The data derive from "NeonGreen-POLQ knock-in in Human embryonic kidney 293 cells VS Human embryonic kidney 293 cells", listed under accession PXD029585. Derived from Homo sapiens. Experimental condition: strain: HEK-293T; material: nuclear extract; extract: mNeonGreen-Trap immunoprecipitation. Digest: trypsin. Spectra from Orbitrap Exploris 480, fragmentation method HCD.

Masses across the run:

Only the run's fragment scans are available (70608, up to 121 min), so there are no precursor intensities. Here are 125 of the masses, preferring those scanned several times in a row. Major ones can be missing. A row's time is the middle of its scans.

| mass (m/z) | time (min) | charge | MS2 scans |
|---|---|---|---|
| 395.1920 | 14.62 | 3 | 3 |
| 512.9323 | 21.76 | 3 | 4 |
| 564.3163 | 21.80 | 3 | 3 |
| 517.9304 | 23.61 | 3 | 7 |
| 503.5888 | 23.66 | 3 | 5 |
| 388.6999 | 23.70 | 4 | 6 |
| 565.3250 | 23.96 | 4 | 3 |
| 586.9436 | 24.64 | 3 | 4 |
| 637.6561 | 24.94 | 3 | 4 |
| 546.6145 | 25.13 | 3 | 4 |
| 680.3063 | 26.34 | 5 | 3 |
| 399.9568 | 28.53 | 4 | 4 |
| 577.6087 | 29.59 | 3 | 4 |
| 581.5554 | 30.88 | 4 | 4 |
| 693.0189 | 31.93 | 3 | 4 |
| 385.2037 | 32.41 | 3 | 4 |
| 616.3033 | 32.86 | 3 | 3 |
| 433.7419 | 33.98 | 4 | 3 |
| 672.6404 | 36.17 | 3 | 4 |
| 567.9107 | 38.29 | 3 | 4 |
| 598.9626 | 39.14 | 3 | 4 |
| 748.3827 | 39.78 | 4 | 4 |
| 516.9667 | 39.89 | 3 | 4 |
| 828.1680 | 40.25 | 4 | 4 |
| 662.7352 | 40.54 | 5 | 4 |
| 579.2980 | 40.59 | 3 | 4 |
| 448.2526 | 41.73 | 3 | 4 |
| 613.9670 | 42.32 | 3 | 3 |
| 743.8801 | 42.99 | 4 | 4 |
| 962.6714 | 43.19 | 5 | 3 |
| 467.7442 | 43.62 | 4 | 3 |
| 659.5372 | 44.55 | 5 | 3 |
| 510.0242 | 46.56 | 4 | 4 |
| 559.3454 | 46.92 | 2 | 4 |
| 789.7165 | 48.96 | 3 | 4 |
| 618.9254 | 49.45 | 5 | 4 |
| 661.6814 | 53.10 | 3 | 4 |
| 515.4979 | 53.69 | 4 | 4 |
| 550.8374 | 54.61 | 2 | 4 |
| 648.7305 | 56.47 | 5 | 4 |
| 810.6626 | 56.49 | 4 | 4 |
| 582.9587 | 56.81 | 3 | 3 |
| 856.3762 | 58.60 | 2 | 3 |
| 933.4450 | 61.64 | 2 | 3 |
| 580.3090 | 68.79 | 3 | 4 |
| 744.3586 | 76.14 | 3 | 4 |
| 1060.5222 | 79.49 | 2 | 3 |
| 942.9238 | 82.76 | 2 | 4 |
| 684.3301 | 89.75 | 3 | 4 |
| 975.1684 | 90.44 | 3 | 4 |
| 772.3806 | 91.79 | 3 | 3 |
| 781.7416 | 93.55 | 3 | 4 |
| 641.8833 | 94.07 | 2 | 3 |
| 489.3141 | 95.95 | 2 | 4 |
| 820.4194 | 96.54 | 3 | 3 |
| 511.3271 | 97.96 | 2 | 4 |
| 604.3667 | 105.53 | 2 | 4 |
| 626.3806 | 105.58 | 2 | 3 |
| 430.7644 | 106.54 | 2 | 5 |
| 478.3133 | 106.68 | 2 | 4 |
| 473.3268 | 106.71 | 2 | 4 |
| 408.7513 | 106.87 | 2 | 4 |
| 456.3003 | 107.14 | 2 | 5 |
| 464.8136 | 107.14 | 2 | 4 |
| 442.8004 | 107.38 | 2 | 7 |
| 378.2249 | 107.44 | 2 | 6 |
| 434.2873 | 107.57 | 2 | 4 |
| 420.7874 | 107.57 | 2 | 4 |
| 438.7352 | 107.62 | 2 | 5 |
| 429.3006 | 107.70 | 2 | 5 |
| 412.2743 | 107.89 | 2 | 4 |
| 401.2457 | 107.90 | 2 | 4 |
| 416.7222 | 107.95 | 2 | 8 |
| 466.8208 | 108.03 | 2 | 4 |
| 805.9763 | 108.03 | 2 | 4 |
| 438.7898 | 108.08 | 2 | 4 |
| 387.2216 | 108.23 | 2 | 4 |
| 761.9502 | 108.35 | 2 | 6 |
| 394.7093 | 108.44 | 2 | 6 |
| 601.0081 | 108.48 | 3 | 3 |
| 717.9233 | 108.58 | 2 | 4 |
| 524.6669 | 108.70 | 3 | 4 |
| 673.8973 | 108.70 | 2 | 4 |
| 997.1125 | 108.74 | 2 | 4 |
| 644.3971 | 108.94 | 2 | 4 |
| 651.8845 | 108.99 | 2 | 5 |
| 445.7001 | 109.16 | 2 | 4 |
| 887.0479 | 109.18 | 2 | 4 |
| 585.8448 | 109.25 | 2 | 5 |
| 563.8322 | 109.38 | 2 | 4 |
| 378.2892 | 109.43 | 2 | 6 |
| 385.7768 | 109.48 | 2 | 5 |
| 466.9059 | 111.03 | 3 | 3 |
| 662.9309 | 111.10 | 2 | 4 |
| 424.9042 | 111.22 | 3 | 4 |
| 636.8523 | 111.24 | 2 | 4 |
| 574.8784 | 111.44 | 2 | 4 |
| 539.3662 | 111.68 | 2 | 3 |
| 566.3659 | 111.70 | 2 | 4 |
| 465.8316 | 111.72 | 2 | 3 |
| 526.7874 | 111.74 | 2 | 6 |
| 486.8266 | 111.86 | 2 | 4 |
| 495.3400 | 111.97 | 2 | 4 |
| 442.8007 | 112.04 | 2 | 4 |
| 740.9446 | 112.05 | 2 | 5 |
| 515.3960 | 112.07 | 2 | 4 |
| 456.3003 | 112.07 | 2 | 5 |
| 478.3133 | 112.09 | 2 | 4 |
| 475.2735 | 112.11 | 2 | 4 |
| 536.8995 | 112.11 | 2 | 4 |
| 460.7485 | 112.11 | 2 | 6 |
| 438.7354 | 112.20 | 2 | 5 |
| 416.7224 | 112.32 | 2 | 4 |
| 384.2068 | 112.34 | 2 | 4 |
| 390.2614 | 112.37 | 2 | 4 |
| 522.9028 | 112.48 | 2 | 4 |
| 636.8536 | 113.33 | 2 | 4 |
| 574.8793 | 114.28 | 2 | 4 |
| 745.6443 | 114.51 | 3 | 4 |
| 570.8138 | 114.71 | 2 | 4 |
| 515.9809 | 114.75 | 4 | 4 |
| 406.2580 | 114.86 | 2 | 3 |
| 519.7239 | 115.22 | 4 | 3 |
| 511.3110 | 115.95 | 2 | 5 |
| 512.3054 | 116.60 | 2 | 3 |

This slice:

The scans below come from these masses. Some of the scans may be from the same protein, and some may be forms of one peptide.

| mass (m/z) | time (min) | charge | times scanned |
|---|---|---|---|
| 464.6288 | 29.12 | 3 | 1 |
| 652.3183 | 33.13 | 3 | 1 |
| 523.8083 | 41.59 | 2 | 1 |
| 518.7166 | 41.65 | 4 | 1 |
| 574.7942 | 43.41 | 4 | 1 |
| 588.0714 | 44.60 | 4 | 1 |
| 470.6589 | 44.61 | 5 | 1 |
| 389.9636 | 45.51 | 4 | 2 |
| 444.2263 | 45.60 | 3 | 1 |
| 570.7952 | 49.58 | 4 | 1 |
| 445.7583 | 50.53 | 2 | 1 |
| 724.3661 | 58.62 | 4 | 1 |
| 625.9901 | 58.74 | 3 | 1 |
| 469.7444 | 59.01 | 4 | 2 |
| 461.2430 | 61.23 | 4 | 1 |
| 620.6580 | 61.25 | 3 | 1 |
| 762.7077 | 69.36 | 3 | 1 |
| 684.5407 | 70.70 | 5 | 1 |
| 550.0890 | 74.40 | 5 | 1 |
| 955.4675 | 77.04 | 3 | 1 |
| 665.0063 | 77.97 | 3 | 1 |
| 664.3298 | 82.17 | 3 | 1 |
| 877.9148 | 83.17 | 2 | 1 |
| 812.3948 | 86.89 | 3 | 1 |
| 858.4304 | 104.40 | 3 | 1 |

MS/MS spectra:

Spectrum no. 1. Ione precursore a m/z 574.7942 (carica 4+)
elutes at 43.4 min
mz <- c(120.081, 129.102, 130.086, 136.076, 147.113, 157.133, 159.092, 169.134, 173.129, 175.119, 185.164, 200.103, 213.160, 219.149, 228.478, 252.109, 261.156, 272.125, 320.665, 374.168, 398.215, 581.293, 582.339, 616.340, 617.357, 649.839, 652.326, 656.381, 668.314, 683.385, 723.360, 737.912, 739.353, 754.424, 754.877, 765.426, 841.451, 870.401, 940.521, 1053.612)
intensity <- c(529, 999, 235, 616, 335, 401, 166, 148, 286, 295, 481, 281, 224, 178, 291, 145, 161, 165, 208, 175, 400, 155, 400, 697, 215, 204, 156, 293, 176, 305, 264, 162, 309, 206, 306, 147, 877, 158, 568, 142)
Ranked matches:
1. ALQHMAAM(+15.99)SSAQIVSATAIHNK (high)
2. ALQHM(+15.99)AAMSSAQIVSATAIHNK (very low)
Same sequence; the site is what is uncertain.
From: Transcriptional enhancer factor TEF-1 (TEAD1, P28347)
Peak assignments under the best match: 129.102: y1-H2O; 130.086: y1-NH3; 147.113: y1; 157.133: a2; 261.156: y2; 374.168: int SSAQ; 398.215: y3; 581.293: b5; 582.339: y5; 652.326: b6; 683.385: y6; 723.360: b7; 754.424: y7; 841.451: y8; 870.401: b8; 940.521: y9; 1053.612: y10

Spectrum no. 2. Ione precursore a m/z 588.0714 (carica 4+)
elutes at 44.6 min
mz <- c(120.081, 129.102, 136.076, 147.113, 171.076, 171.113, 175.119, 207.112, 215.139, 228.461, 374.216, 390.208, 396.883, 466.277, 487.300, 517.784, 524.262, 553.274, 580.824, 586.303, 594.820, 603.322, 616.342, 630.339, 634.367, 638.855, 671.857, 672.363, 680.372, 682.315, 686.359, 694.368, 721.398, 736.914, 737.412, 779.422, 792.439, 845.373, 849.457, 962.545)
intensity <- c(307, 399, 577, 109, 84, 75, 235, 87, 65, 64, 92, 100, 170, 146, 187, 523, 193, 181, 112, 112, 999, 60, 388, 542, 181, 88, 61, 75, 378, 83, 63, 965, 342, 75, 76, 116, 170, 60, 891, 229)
Ranked matches:
1. RRQHLGATGGPGAQLGASFLQAR (very high)
From: Ceroid-lipofuscinosis neuronal protein 6 (CLN6, Q9NWW5)
Peak assignments: 120.081: imm F; 171.113: int LG; 175.119: y1; 374.216: y3; 396.883: b12+++; 487.300: y4; 517.784: b10++; 586.303: b12-NH3++; 594.820: b12++; 630.339: b13++; 634.367: y5; 694.368: b14++; 721.398: y6; 779.422: b16++; 792.439: y7; 849.457: y8; 962.545: y9
Apparently also in the isolation window: ETPPRFAQHGTFEYEYSQR (4+), giving 390.208: y3; 553.274: y4; 682.315: y5; 845.373: y6

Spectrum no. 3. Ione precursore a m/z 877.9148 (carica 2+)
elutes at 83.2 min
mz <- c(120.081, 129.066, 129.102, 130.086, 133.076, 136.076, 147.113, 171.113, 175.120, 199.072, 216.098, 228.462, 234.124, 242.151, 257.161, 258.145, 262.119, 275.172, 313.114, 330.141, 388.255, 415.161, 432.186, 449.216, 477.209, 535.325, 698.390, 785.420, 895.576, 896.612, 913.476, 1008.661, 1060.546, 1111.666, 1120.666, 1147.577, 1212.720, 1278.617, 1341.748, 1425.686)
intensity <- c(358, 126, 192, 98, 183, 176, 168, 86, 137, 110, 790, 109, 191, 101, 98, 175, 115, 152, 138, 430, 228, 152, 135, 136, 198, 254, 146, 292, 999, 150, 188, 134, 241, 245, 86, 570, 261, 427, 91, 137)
Ranked matches:
1. TNNFMSFQSYFLQK (very high)
From: Transcription initiation factor TFIID subunit 2 (TAF2, Q6P1X5)
Peak assignments: 120.081: imm F; 129.102: y1-H2O; 130.086: y1-NH3; 136.076: imm Y; 147.113: y1; 199.072: b2-NH3; 216.098: b2; 234.124: int NF-CO; 242.151: int LQ; 257.161: y2-H2O; 258.145: y2-NH3; 262.119: int NF; 275.172: y2; 313.114: b3-NH3; 330.141: b3; 388.255: y3; 449.216: a4; 477.209: b4; 535.325: y4; 698.390: y5; 785.420: y6; 913.476: y7; 1060.546: y8; 1147.577: y9; 1278.617: y10; 1425.686: y11
Apparently also in the isolation window: LGENETCIPIVAGIVAR (2+), giving 171.113: b2; 175.120: y1; 895.576: y9; 1008.661: y10; 1111.666: y11; 1212.720: y12; 1341.748: y13

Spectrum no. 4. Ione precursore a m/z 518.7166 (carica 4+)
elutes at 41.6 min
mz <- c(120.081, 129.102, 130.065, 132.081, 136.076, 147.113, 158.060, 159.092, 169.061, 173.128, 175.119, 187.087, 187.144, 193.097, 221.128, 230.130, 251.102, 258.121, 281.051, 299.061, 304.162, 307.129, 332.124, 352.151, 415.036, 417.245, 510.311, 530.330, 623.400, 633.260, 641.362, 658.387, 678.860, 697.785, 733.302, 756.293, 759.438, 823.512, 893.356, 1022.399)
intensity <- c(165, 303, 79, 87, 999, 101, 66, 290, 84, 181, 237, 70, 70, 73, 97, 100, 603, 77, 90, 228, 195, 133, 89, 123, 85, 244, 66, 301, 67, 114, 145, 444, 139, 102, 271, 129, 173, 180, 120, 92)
Ranked matches:
1. EGYAWAEDKEHCEEYGR (high)
From: RNA-splicing ligase RtcB homolog (RTCB, Q9Y3I0)
Peak assignments: 136.076: imm Y; 159.092: imm W; 169.061: b2-H2O; 175.119: y1; 332.124: b3-H2O; 633.260: y10++; 697.785: y11++; 733.302: y12++; 756.293: y6; 893.356: y7; 1022.399: y8

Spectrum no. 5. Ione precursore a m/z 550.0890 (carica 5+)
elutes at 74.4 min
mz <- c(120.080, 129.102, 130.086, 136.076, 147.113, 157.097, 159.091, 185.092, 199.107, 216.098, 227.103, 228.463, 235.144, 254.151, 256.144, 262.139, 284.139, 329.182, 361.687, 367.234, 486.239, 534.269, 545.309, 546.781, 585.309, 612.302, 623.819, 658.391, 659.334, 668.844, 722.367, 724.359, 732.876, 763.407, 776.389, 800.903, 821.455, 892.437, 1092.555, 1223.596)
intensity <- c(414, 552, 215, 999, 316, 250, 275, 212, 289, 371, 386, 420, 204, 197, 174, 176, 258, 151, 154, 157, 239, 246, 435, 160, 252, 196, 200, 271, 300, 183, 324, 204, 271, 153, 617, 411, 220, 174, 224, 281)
Ranked matches:
1. KYPGVIYVPEPWAFYTLHVSSRH (high)
From: Ceroid-lipofuscinosis neuronal protein 6 (CLN6, Q9NWW5)
Peak assignments: 120.080: imm F; 129.102: int GV-CO; 136.076: imm Y; 157.097: int GV; 159.091: imm W; 199.107: int PE-CO; 227.103: int PE; 254.151: int PGV; 256.144: int PW-CO; 284.139: int PW; 361.687: y6++; 367.234: int PGVI; 486.239: y4; 534.269: y13+++; 545.309: b5; 585.309: y5; 623.819: y10++; 658.391: b6; 659.334: y11++; 722.367: y6; 800.903: y13++; 821.455: b7; 1092.555: y18-H2O++

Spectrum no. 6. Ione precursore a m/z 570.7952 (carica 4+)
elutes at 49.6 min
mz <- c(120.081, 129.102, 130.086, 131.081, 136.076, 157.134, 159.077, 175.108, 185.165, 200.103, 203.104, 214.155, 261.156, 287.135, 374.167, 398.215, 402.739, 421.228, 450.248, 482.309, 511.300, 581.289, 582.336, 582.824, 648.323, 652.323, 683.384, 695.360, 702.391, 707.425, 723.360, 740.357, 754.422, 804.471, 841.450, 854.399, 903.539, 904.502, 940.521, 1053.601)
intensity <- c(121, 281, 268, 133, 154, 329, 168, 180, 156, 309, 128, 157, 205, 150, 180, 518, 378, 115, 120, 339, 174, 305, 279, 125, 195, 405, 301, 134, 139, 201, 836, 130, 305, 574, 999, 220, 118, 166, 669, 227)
Relative to scan 1, this peptide measures about 16.00 Da lighter. Shared peaks include that scan's y2, y3, y5, y6, y7, y8, y9 and y10. Shifted by that mass: that scan's b8 to 854.399.
Ranked matches:
1. ALQHMAAMSSAQIVSATAIHNK (very high)
From: Transcriptional enhancer factor TEF-1 (TEAD1, P28347)
Peak assignments: 129.102: y1-H2O; 130.086: y1-NH3; 131.081: y2++; 157.134: a2; 159.077: int SA; 200.103: int AQ; 261.156: y2; 287.135: int SAQ; 374.167: int SSAQ; 398.215: y3; 421.228: y8++; 450.248: b4; 511.300: y4; 581.289: b5; 582.336: y5; 582.824: y11-NH3++; 652.323: b6; 683.384: y6; 723.360: b7; 754.422: y7; 841.450: y8; 854.399: b8; 940.521: y9; 1053.601: y10
Apparently also in the isolation window: TTTGPPHLVPPQPLPR (3+), giving 203.104: b2; 482.309: y4; 707.425: y6; 804.471: y7; 903.539: y8

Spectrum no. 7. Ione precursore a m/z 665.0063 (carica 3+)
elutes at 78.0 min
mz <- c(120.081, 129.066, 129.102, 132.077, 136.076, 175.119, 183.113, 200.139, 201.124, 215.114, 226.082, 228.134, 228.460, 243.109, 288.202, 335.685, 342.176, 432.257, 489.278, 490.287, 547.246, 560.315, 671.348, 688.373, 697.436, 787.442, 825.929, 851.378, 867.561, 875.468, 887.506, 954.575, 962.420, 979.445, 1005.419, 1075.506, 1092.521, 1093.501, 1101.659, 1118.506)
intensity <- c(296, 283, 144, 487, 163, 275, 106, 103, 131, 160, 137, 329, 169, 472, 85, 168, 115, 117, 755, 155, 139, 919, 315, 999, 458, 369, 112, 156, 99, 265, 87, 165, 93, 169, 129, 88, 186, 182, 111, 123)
Ranked matches:
1. AGHPPSDGQQRATQQGSLR isolated at M+2 (moderate)
From: AF4/FMR2 family member 3 (AFF3, P51826), if the peptide is right
Peak assignments: 129.066: b2; 175.119: y1; 288.202: y2; 335.685: y6-H2O++; 432.257: y4; 560.315: y5; 671.348: y6-NH3; 688.373: y6

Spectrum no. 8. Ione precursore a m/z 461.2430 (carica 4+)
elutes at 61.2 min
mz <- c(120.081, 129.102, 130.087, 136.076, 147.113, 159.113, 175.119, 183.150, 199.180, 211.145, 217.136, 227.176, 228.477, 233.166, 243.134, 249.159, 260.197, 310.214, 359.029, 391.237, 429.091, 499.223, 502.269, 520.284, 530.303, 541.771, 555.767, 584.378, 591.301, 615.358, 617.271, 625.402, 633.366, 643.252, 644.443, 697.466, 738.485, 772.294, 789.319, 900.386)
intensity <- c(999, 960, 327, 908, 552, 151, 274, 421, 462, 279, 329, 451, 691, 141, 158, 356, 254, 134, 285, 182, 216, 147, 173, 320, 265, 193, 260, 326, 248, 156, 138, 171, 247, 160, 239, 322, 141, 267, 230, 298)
Ranked matches:
1. EMRED(-18.01)EKPLVLEMLK (very low)
2. EMRE(-18.01)DEKPLVLEMLK (very low)
3. E(-18.01)MREDEKPLVLEMLK (very low)
4. EMREDE(-18.01)KPLVLEMLK (very low)
Same sequence; the site is what is uncertain.
From: Probable N-acetyltransferase 14 (NAT14, Q8WUY8)
Peak assignments under the best match: 129.102: y1-H2O; 130.087: y1-NH3; 147.113: y1; 260.197: y2; 310.214: int PLV; 391.237: y3; 499.223: b8++; 502.269: y4-H2O; 520.284: y4; 555.767: b9++; 615.358: y5-H2O; 633.366: y5; 643.252: b5; 772.294: b6; 900.386: b7

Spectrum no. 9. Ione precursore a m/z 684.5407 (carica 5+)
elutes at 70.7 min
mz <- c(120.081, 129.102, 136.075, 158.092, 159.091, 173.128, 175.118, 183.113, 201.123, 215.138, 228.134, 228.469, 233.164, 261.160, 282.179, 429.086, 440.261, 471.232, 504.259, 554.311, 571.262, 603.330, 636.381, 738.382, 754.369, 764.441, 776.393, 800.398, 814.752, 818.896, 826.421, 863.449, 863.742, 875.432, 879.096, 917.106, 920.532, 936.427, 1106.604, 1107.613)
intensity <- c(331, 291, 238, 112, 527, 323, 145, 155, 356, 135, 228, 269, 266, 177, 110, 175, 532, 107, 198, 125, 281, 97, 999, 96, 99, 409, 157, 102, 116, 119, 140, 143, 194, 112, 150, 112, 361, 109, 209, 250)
Ranked matches:
1. VTVQELDGSFNHTLQIEENSLKHDIPCHSK (low)
From: Transcription initiation factor TFIID subunit 2 (TAF2, Q6P1X5), if the peptide is right
Peak assignments: 120.081: imm F; 129.102: y1-H2O; 173.128: a2; 183.113: b2-H2O; 201.123: b2; 282.179: b3-H2O; 571.262: y5; 754.369: y13++; 818.896: y14++; 875.432: y15++; 917.106: y24+++; 936.427: y8

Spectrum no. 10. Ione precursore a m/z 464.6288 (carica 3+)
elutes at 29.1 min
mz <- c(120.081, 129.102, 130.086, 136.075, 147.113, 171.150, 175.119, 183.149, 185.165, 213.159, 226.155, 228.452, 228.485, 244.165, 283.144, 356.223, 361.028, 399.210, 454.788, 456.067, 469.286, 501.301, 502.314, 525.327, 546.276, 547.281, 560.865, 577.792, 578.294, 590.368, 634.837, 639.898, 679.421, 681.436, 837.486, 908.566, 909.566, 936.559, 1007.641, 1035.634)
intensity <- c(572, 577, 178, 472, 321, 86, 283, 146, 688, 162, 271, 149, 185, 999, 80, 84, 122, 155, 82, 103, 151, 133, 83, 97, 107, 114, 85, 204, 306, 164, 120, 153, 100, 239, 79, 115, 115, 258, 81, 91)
Ranked matches:
1. LVSRPKPLSAVPK (very high)
From: Protein ELYS (AHCTF1, Q8WYP5)
Peak assignments: 129.102: y1-H2O; 130.086: y1-NH3; 147.113: y1; 185.165: a2; 213.159: b2; 226.155: y2-H2O; 244.165: y2; 356.223: y7++; 469.286: int SRPK; 501.301: y5; 525.327: b10++; 590.368: y11++; 639.898: y12++; 681.436: b6

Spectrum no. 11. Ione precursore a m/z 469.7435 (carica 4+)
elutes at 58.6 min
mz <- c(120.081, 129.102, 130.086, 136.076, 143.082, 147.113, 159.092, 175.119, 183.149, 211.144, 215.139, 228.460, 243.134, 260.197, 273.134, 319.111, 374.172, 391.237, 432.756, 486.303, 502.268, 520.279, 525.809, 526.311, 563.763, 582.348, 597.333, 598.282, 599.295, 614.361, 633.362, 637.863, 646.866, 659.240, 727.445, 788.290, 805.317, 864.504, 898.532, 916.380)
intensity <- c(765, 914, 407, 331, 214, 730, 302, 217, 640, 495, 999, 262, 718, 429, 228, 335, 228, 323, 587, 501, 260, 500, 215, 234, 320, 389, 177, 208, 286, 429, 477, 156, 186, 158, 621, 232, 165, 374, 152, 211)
Ranked matches:
1. EM(+15.99)REDEKPLVLEMLK (high)
From: Probable N-acetyltransferase 14 (NAT14, Q8WUY8)
Peak assignments: 129.102: y1-H2O; 130.086: y1-NH3; 147.113: y1; 260.197: y2; 374.172: int LEM; 391.237: y3; 502.268: y4-H2O; 520.279: y4; 563.763: b9-H2O++; 633.362: y5; 659.240: b5-H2O; 788.290: b6-H2O; 916.380: b7-H2O
Apparently also in the isolation window: LELSVHLQPITR (3+), giving 175.119: y1; 243.134: b2; 486.303: y4; 614.361: y5; 727.445: y6; 864.504: y7

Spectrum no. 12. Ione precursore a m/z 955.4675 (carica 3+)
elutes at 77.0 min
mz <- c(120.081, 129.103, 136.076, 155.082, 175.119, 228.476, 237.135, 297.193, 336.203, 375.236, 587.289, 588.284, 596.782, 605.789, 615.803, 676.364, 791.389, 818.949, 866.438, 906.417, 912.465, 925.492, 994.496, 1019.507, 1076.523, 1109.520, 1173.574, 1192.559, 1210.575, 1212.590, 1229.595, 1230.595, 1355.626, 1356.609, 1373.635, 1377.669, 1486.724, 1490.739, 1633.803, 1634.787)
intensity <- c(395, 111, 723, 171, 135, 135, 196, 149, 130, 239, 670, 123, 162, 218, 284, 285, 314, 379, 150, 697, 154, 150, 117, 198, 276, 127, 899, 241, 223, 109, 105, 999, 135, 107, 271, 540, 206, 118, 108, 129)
Ranked matches: unknown

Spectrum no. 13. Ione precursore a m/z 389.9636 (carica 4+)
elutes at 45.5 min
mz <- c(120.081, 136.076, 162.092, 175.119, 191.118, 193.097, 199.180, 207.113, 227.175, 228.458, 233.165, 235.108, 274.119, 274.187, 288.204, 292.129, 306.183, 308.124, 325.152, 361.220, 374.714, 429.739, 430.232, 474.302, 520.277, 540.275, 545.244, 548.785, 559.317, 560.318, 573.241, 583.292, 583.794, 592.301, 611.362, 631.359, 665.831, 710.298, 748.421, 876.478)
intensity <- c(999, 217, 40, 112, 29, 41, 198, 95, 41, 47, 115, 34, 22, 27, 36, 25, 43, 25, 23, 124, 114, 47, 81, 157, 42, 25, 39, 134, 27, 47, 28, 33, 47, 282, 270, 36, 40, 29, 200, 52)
Ranked matches:
1. LLFSGYQHHLSVR (very high)
From: Ceroid-lipofuscinosis neuronal protein 6 (CLN6, Q9NWW5)
Peak assignments: 120.081: imm F; 136.076: imm Y; 175.119: y1; 199.180: a2; 207.113: int FS-CO; 227.175: b2; 235.108: int FS; 274.187: y2; 292.129: int YQ; 306.183: y5++; 308.124: int SGY; 361.220: y3; 374.714: y6++; 429.739: y7-H2O++; 430.232: y7-NH3++; 474.302: y4; 520.277: y8++; 540.275: y9-NH3++; 548.785: y9++; 583.292: y10-H2O++; 583.794: y10-NH3++; 592.301: y10++; 611.362: y5; 665.831: y11++; 748.421: y6; 876.478: y7

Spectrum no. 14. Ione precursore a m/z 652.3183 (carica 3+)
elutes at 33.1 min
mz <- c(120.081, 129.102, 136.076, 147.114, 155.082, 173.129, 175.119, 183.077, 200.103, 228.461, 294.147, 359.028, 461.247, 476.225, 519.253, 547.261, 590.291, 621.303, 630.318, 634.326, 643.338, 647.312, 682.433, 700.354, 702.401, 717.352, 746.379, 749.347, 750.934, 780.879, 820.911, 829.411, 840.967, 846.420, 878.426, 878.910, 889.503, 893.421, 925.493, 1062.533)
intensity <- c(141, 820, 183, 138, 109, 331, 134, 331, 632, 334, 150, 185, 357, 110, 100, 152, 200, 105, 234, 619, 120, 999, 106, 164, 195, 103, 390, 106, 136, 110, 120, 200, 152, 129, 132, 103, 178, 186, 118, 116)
Ranked matches:
1. AQLQQHNLEM(+15.99)VGEGTRQ (high)
From: Upstream stimulatory factor 2 (USF2, Q15853)
Peak assignments: 183.077: b2-NH3; 200.103: b2; 461.247: y4; 590.291: y5; 647.312: y6; 746.379: y7; 749.347: y13-NH3++; 829.411: y8-CH4SO; 878.426: y15++; 893.421: y8; 1062.533: b9

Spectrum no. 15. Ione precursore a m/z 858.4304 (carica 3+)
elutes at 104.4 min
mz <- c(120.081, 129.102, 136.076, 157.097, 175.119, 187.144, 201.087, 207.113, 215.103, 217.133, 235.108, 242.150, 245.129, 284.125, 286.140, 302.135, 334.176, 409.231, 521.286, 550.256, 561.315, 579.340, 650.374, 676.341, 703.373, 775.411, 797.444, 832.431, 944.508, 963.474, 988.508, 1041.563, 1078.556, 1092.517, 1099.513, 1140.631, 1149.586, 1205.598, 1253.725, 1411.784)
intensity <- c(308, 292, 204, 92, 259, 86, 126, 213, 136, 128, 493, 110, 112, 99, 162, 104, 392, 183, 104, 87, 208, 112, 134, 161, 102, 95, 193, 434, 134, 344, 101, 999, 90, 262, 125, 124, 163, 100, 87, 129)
Ranked matches:
1. GVIPMNAKDLEEALEMGVDWSLR (high)
From: RNA-splicing ligase RtcB homolog (RTCB, Q9Y3I0)
Peak assignments: 129.102: a2; 157.097: b2; 175.119: y1; 561.315: y4; 676.341: y5; 775.411: y6; 832.431: y7; 963.474: y8; 1092.517: y9; 1205.598: y10

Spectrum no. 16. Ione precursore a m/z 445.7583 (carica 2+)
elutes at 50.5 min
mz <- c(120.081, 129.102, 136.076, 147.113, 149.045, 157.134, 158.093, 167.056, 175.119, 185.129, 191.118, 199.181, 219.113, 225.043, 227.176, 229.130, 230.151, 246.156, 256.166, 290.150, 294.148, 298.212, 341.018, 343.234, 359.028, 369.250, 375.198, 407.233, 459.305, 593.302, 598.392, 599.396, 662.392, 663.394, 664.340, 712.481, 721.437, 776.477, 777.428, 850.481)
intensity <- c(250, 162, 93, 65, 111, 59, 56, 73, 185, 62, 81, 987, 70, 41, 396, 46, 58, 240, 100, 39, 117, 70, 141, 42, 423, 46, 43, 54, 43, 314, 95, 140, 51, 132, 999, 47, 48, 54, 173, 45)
Ranked matches:
1. LLAFAEAR (very high)
From: Probable N-acetyltransferase 14 (NAT14, Q8WUY8) (or a close relative)
Peak assignments: 120.081: imm F; 157.134: int LA-CO; 158.093: y1-NH3; 175.119: y1; 185.129: int LA; 191.118: int AF-CO; 199.181: a2; 219.113: int AF; 227.176: b2; 229.130: y2-NH3; 246.156: y2; 290.150: int AFA; 298.212: b3; 375.198: y3; 593.302: y5; 664.340: y6; 777.428: y7

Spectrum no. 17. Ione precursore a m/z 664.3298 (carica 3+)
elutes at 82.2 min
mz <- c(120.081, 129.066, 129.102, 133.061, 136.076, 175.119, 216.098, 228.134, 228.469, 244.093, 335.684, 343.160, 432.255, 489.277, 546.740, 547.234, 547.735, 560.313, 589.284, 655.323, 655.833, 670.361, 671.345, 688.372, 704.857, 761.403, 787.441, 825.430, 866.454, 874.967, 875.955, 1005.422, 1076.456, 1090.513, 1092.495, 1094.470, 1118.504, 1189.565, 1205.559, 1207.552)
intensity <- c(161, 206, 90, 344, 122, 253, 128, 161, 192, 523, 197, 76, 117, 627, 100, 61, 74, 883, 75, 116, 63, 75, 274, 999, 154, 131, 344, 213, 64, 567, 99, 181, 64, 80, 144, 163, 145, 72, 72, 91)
Ranked matches:
1. AGHPPSDGQQRATQQGSLR (high)
From: AF4/FMR2 family member 3 (AFF3, P51826)
Peak assignments: 129.066: b2; 175.119: y1; 335.684: y6-H2O++; 432.255: y4; 560.313: y5; 670.361: y6-H2O; 671.345: y6-NH3; 688.372: y6

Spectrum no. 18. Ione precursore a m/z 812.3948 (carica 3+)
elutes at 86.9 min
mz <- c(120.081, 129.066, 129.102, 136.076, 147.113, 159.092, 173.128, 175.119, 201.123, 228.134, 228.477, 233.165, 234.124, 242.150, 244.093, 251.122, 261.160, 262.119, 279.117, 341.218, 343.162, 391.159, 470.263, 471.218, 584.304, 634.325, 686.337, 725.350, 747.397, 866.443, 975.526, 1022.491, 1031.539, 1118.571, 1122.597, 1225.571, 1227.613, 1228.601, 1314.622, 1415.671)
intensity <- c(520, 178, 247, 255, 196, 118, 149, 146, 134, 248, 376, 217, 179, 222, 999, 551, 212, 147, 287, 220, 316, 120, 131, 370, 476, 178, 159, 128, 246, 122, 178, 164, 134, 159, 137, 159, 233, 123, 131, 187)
Ranked matches:
1. MFIGGLSWQTSPDSLRDYFSK (high)
From: RNA-binding protein Musashi homolog 2 (MSI2, Q96DH6)
Peak assignments: 120.081: imm F; 129.102: y1-H2O; 136.076: imm Y; 147.113: y1; 159.092: imm W; 228.134: int IGG; 251.122: a2; 279.117: b2; 341.218: int IGGL; 1022.491: y18++; 1227.613: y10; 1314.622: y11; 1415.671: y12

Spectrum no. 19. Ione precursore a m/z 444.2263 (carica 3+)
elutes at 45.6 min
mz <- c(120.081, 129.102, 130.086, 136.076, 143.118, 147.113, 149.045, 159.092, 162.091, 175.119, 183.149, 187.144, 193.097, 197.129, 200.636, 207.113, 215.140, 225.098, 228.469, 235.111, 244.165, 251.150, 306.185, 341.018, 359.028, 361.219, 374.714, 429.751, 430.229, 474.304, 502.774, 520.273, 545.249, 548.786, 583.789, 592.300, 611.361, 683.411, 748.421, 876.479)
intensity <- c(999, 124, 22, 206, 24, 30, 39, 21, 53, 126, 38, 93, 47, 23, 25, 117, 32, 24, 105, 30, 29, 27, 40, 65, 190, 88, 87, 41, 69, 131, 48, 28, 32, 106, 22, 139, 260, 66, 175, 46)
Compared with scan 13, this peptide measures about 226.17 Da lighter. The peaks in common include scan 13's y5, y5++, y6, y6++, y7, y8++, y9++ and y10++.
Ranked matches:
1. FSGYQHHLSVR (very high)
From: Ceroid-lipofuscinosis neuronal protein 6 (CLN6, Q9NWW5)
Peak assignments: 120.081: imm F; 136.076: imm Y; 175.119: y1; 207.113: a2; 251.150: int HL; 306.185: y5++; 361.219: y3; 374.714: y6++; 430.229: y7-NH3++; 474.304: y4; 520.273: y8++; 548.786: y9++; 583.789: y10-NH3++; 592.300: y10++; 611.361: y5; 748.421: y6; 876.479: y7

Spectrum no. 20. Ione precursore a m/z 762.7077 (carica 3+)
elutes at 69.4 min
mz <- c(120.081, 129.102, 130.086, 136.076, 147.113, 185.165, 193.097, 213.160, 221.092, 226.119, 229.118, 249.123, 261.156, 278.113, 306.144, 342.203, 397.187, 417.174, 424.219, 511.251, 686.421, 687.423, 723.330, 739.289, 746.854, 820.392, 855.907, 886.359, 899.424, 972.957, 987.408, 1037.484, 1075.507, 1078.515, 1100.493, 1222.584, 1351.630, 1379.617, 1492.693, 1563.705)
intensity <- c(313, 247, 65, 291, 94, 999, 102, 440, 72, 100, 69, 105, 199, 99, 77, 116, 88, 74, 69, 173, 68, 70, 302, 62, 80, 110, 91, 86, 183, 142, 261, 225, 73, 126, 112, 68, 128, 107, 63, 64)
Ranked matches:
1. LVEFSAFLEQQRDPDSYNK (very high)
From: Transcriptional enhancer factor TEF-1 (TEAD1, P28347)
Peak assignments: 120.081: imm F; 129.102: y1-H2O; 130.086: y1-NH3; 136.076: imm Y; 147.113: y1; 185.165: a2; 213.160: b2; 229.118: int VE; 261.156: y2; 306.144: int FSA; 342.203: b3; 424.219: y3; 511.251: y4; 723.330: y6; 746.854: y12++; 820.392: y13++; 855.907: y14++; 899.424: y15++; 972.957: y16++; 1037.484: y17++; 1379.617: y11; 1492.693: y12
Apparently also in the isolation window: GYGFITFSDSECAK (2+), giving 221.092: b2; 278.113: b3; 739.289: y7; 886.359: y8; 987.408: y9; 1100.493: y10

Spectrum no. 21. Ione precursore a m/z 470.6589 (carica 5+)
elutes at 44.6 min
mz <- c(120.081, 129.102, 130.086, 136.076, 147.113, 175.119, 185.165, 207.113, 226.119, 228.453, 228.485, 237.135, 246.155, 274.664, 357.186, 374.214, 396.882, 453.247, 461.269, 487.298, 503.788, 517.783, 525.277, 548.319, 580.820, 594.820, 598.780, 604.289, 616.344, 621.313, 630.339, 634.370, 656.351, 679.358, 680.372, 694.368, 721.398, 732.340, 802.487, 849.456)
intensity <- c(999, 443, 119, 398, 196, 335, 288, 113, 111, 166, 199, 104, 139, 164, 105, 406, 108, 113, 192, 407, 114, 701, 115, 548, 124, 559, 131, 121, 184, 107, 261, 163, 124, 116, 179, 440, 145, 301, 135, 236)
The same neutral mass as scan 2, at another charge and at about the same time. Shared peaks include that scan's b13++, b14++, y1, y3, y4, y5, y6 and y8.
Ranked matches:
1. RRQHLGATGGPGAQLGASFLQAR (very high)
From: Ceroid-lipofuscinosis neuronal protein 6 (CLN6, Q9NWW5)
Peak assignments: 120.081: imm F; 175.119: y1; 226.119: int PGA; 246.155: y2; 357.186: y3-NH3; 374.214: y3; 396.882: b12+++; 487.298: y4; 517.783: b10++; 594.820: b12++; 630.339: b13++; 634.370: y5; 694.368: b14++; 721.398: y6; 849.456: y8

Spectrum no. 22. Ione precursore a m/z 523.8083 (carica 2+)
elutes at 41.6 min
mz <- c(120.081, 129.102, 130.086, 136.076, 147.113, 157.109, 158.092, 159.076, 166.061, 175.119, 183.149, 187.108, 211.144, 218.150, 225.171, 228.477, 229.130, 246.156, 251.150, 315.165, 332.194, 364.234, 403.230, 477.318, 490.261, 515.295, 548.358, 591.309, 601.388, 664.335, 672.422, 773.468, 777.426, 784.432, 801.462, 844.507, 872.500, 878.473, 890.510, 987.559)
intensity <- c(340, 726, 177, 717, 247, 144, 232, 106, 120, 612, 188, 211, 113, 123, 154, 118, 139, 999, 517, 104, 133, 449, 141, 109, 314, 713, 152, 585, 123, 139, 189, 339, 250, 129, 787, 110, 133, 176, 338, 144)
Against scan 16, the neutral mass is about 156.10 Da heavier. The peaks in common include scan 16's y1, y2 and y7.
Ranked matches:
1. RLLAFAEAR (very high)
From: Probable N-acetyltransferase 14 (NAT14, Q8WUY8)
Peak assignments: 120.081: imm F; 157.109: y1-H2O; 158.092: y1-NH3; 175.119: y1; 229.130: y2-NH3; 246.156: y2; 515.295: parent-NH3++; 601.388: b5; 672.422: b6; 773.468: a7; 777.426: y7; 784.432: b7-NH3; 801.462: b7; 844.507: a8; 872.500: b8; 890.510: y8
Apparently also in the isolation window: LHILASGADVTSANAK (3+), giving 147.113: y1; 218.150: y2; 251.150: b2; 332.194: y3; 364.234: b3; 403.230: y4; 477.318: b4; 490.261: y5; 548.358: b5; 591.309: y6; 878.473: b9

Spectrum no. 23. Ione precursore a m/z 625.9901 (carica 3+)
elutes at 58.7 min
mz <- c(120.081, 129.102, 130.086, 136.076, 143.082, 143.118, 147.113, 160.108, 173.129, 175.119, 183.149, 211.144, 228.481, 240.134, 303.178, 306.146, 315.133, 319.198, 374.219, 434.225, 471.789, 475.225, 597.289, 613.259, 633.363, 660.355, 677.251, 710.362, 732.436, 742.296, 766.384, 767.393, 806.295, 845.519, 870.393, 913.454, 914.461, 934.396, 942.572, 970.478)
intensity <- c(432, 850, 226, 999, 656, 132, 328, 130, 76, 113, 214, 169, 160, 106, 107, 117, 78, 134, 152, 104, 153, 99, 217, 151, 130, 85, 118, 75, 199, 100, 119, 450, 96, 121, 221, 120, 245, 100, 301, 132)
Ranked matches:
1. EM(+15.99)REDEKPLVLEMLK (very high)
From: Probable N-acetyltransferase 14 (NAT14, Q8WUY8)
Peak assignments: 129.102: y1-H2O; 130.086: y1-NH3; 147.113: y1; 471.789: y8++; 613.259: b5-CH4SO; 633.363: y5; 677.251: b5; 732.436: y6; 806.295: b6; 845.519: y7; 870.393: b7-CH4SO; 934.396: b7; 942.572: y8

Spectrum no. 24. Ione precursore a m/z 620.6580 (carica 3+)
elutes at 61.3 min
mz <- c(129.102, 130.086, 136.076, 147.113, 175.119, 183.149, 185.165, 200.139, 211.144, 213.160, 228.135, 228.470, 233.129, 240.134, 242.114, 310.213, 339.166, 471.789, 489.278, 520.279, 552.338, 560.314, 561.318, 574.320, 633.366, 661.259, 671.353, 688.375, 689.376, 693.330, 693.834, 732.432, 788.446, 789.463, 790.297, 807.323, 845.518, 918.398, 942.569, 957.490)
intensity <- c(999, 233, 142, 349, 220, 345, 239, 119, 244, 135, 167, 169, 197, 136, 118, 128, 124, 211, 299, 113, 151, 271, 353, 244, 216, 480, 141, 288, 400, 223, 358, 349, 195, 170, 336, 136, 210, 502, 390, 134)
Against scan 11, this peptide measures about 15.99 Da lighter. Shared peaks include that scan's y1, y4 and y5.
Ranked matches:
1. EMREDEKPLVLEMLK (very high)
From: Probable N-acetyltransferase 14 (NAT14, Q8WUY8)
Peak assignments: 129.102: y1-H2O; 130.086: y1-NH3; 147.113: y1; 310.213: int PLV; 471.789: y8++; 520.279: y4; 552.338: int PLVLE; 633.366: y5; 661.259: b5; 732.432: y6; 790.297: b6; 845.518: y7; 918.398: b7; 942.569: y8

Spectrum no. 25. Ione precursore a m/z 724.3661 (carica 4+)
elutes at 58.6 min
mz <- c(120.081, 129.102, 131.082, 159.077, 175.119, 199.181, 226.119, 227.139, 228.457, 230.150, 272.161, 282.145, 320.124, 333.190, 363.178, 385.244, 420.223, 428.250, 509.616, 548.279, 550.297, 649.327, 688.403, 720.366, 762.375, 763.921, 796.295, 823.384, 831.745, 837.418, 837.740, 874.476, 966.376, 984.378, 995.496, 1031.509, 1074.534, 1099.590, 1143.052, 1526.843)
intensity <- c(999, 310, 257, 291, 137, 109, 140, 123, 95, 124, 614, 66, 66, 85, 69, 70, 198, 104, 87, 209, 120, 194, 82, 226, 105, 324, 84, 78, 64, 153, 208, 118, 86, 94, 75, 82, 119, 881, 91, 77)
Ranked matches:
1. SALIPQHSAGCDSTPTTKPQWSLELAR (high)
From: Transcription initiation factor TFIID subunit 2 (TAF2, Q6P1X5)
Peak assignments: 131.082: a2; 159.077: b2; 175.119: y1; 226.119: int PQ; 230.150: int TK; 272.161: b3; 363.178: int PQH; 385.244: b4; 428.250: int PTTK; 509.616: y13+++; 550.297: y9++; 688.403: y6; 762.375: y21+++; 763.921: y13++; 837.418: y23+++; 874.476: y7; 995.496: y18++; 1074.534: y20++; 1099.590: y9; 1143.052: y21++; 1526.843: y13

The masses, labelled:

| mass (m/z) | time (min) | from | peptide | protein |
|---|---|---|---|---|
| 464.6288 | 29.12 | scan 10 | LVSRPKPLSAVPK | AHCTF1 |
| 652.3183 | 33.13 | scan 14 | AQLQQHNLEM(+15.99)VGEGTRQ | USF2 |
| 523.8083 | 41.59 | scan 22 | RLLAFAEAR | NAT14 |
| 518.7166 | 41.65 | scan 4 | EGYAWAEDKEHCEEYGR | RTCB |
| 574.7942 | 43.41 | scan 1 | ALQHMAAM(+15.99)SSAQIVSATAIHNK (site uncertain) | TEAD1 |
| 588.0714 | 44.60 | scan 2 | RRQHLGATGGPGAQLGASFLQAR | CLN6 |
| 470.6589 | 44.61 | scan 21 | RRQHLGATGGPGAQLGASFLQAR | CLN6 |
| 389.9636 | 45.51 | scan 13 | LLFSGYQHHLSVR | CLN6 |
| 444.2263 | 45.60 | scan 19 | FSGYQHHLSVR | CLN6 |
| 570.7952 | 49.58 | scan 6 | ALQHMAAMSSAQIVSATAIHNK | TEAD1 |
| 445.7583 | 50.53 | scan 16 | LLAFAEAR | NAT14 (or a close relative) |
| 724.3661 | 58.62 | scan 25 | SALIPQHSAGCDSTPTTKPQWSLELAR | TAF2 |
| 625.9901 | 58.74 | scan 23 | EM(+15.99)REDEKPLVLEMLK | NAT14 |
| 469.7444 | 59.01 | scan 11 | EM(+15.99)REDEKPLVLEMLK | NAT14 |
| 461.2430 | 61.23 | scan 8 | EMRED(-18.01)EKPLVLEMLK (site uncertain) | NAT14 |
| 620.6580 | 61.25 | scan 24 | EMREDEKPLVLEMLK | NAT14 |
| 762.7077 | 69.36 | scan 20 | LVEFSAFLEQQRDPDSYNK | TEAD1 |
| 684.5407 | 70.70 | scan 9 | VTVQELDGSFNHTLQIEENSLKHDIPCHSK (uncertain) | TAF2, if the peptide is right |
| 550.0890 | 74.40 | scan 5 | KYPGVIYVPEPWAFYTLHVSSRH | CLN6 |
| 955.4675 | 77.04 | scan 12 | unlabelled | - |
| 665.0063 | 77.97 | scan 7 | AGHPPSDGQQRATQQGSLR isolated at M+2 (uncertain) | AFF3, if the peptide is right |
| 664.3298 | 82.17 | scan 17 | AGHPPSDGQQRATQQGSLR | AFF3 |
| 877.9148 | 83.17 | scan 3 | TNNFMSFQSYFLQK | TAF2 |
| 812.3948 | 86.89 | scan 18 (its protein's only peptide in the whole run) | MFIGGLSWQTSPDSLRDYFSK | MSI2 (rests on one peptide) |
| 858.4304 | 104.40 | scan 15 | GVIPMNAKDLEEALEMGVDWSLR | RTCB |

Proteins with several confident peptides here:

- Scans 1, 6 and 20: 2 peptides of Transcriptional enhancer factor TEF-1 (TEAD1, P28347). These scans cover residues 118-139 and 218-236 of its 426 residues.
- Scans 2, 5, 13, 19 and 21: 4 peptides of Ceroid-lipofuscinosis neuronal protein 6 (CLN6, Q9NWW5). These scans cover residues 6-28, 137-149 and 289-311 of its 311 residues.
- Scans 3 and 25: 2 peptides of Transcription initiation factor TFIID subunit 2 (TAF2, Q6P1X5). These scans cover residues 738-751 and 1083-1109 of its 1199 residues. Scan 9 may belong here too.
- Scans 4 and 15: 2 peptides of RNA-splicing ligase RtcB homolog (RTCB, Q9Y3I0). These scans cover residues 159-198 of its 505 residues.
- Scans 8, 11, 16, 22, 23 and 24: 3 peptides of Probable N-acetyltransferase 14 (NAT14, Q8WUY8). These scans cover residues 10-24 and 142-150 of its 206 residues. 1 of the peptides could also come from a close relative.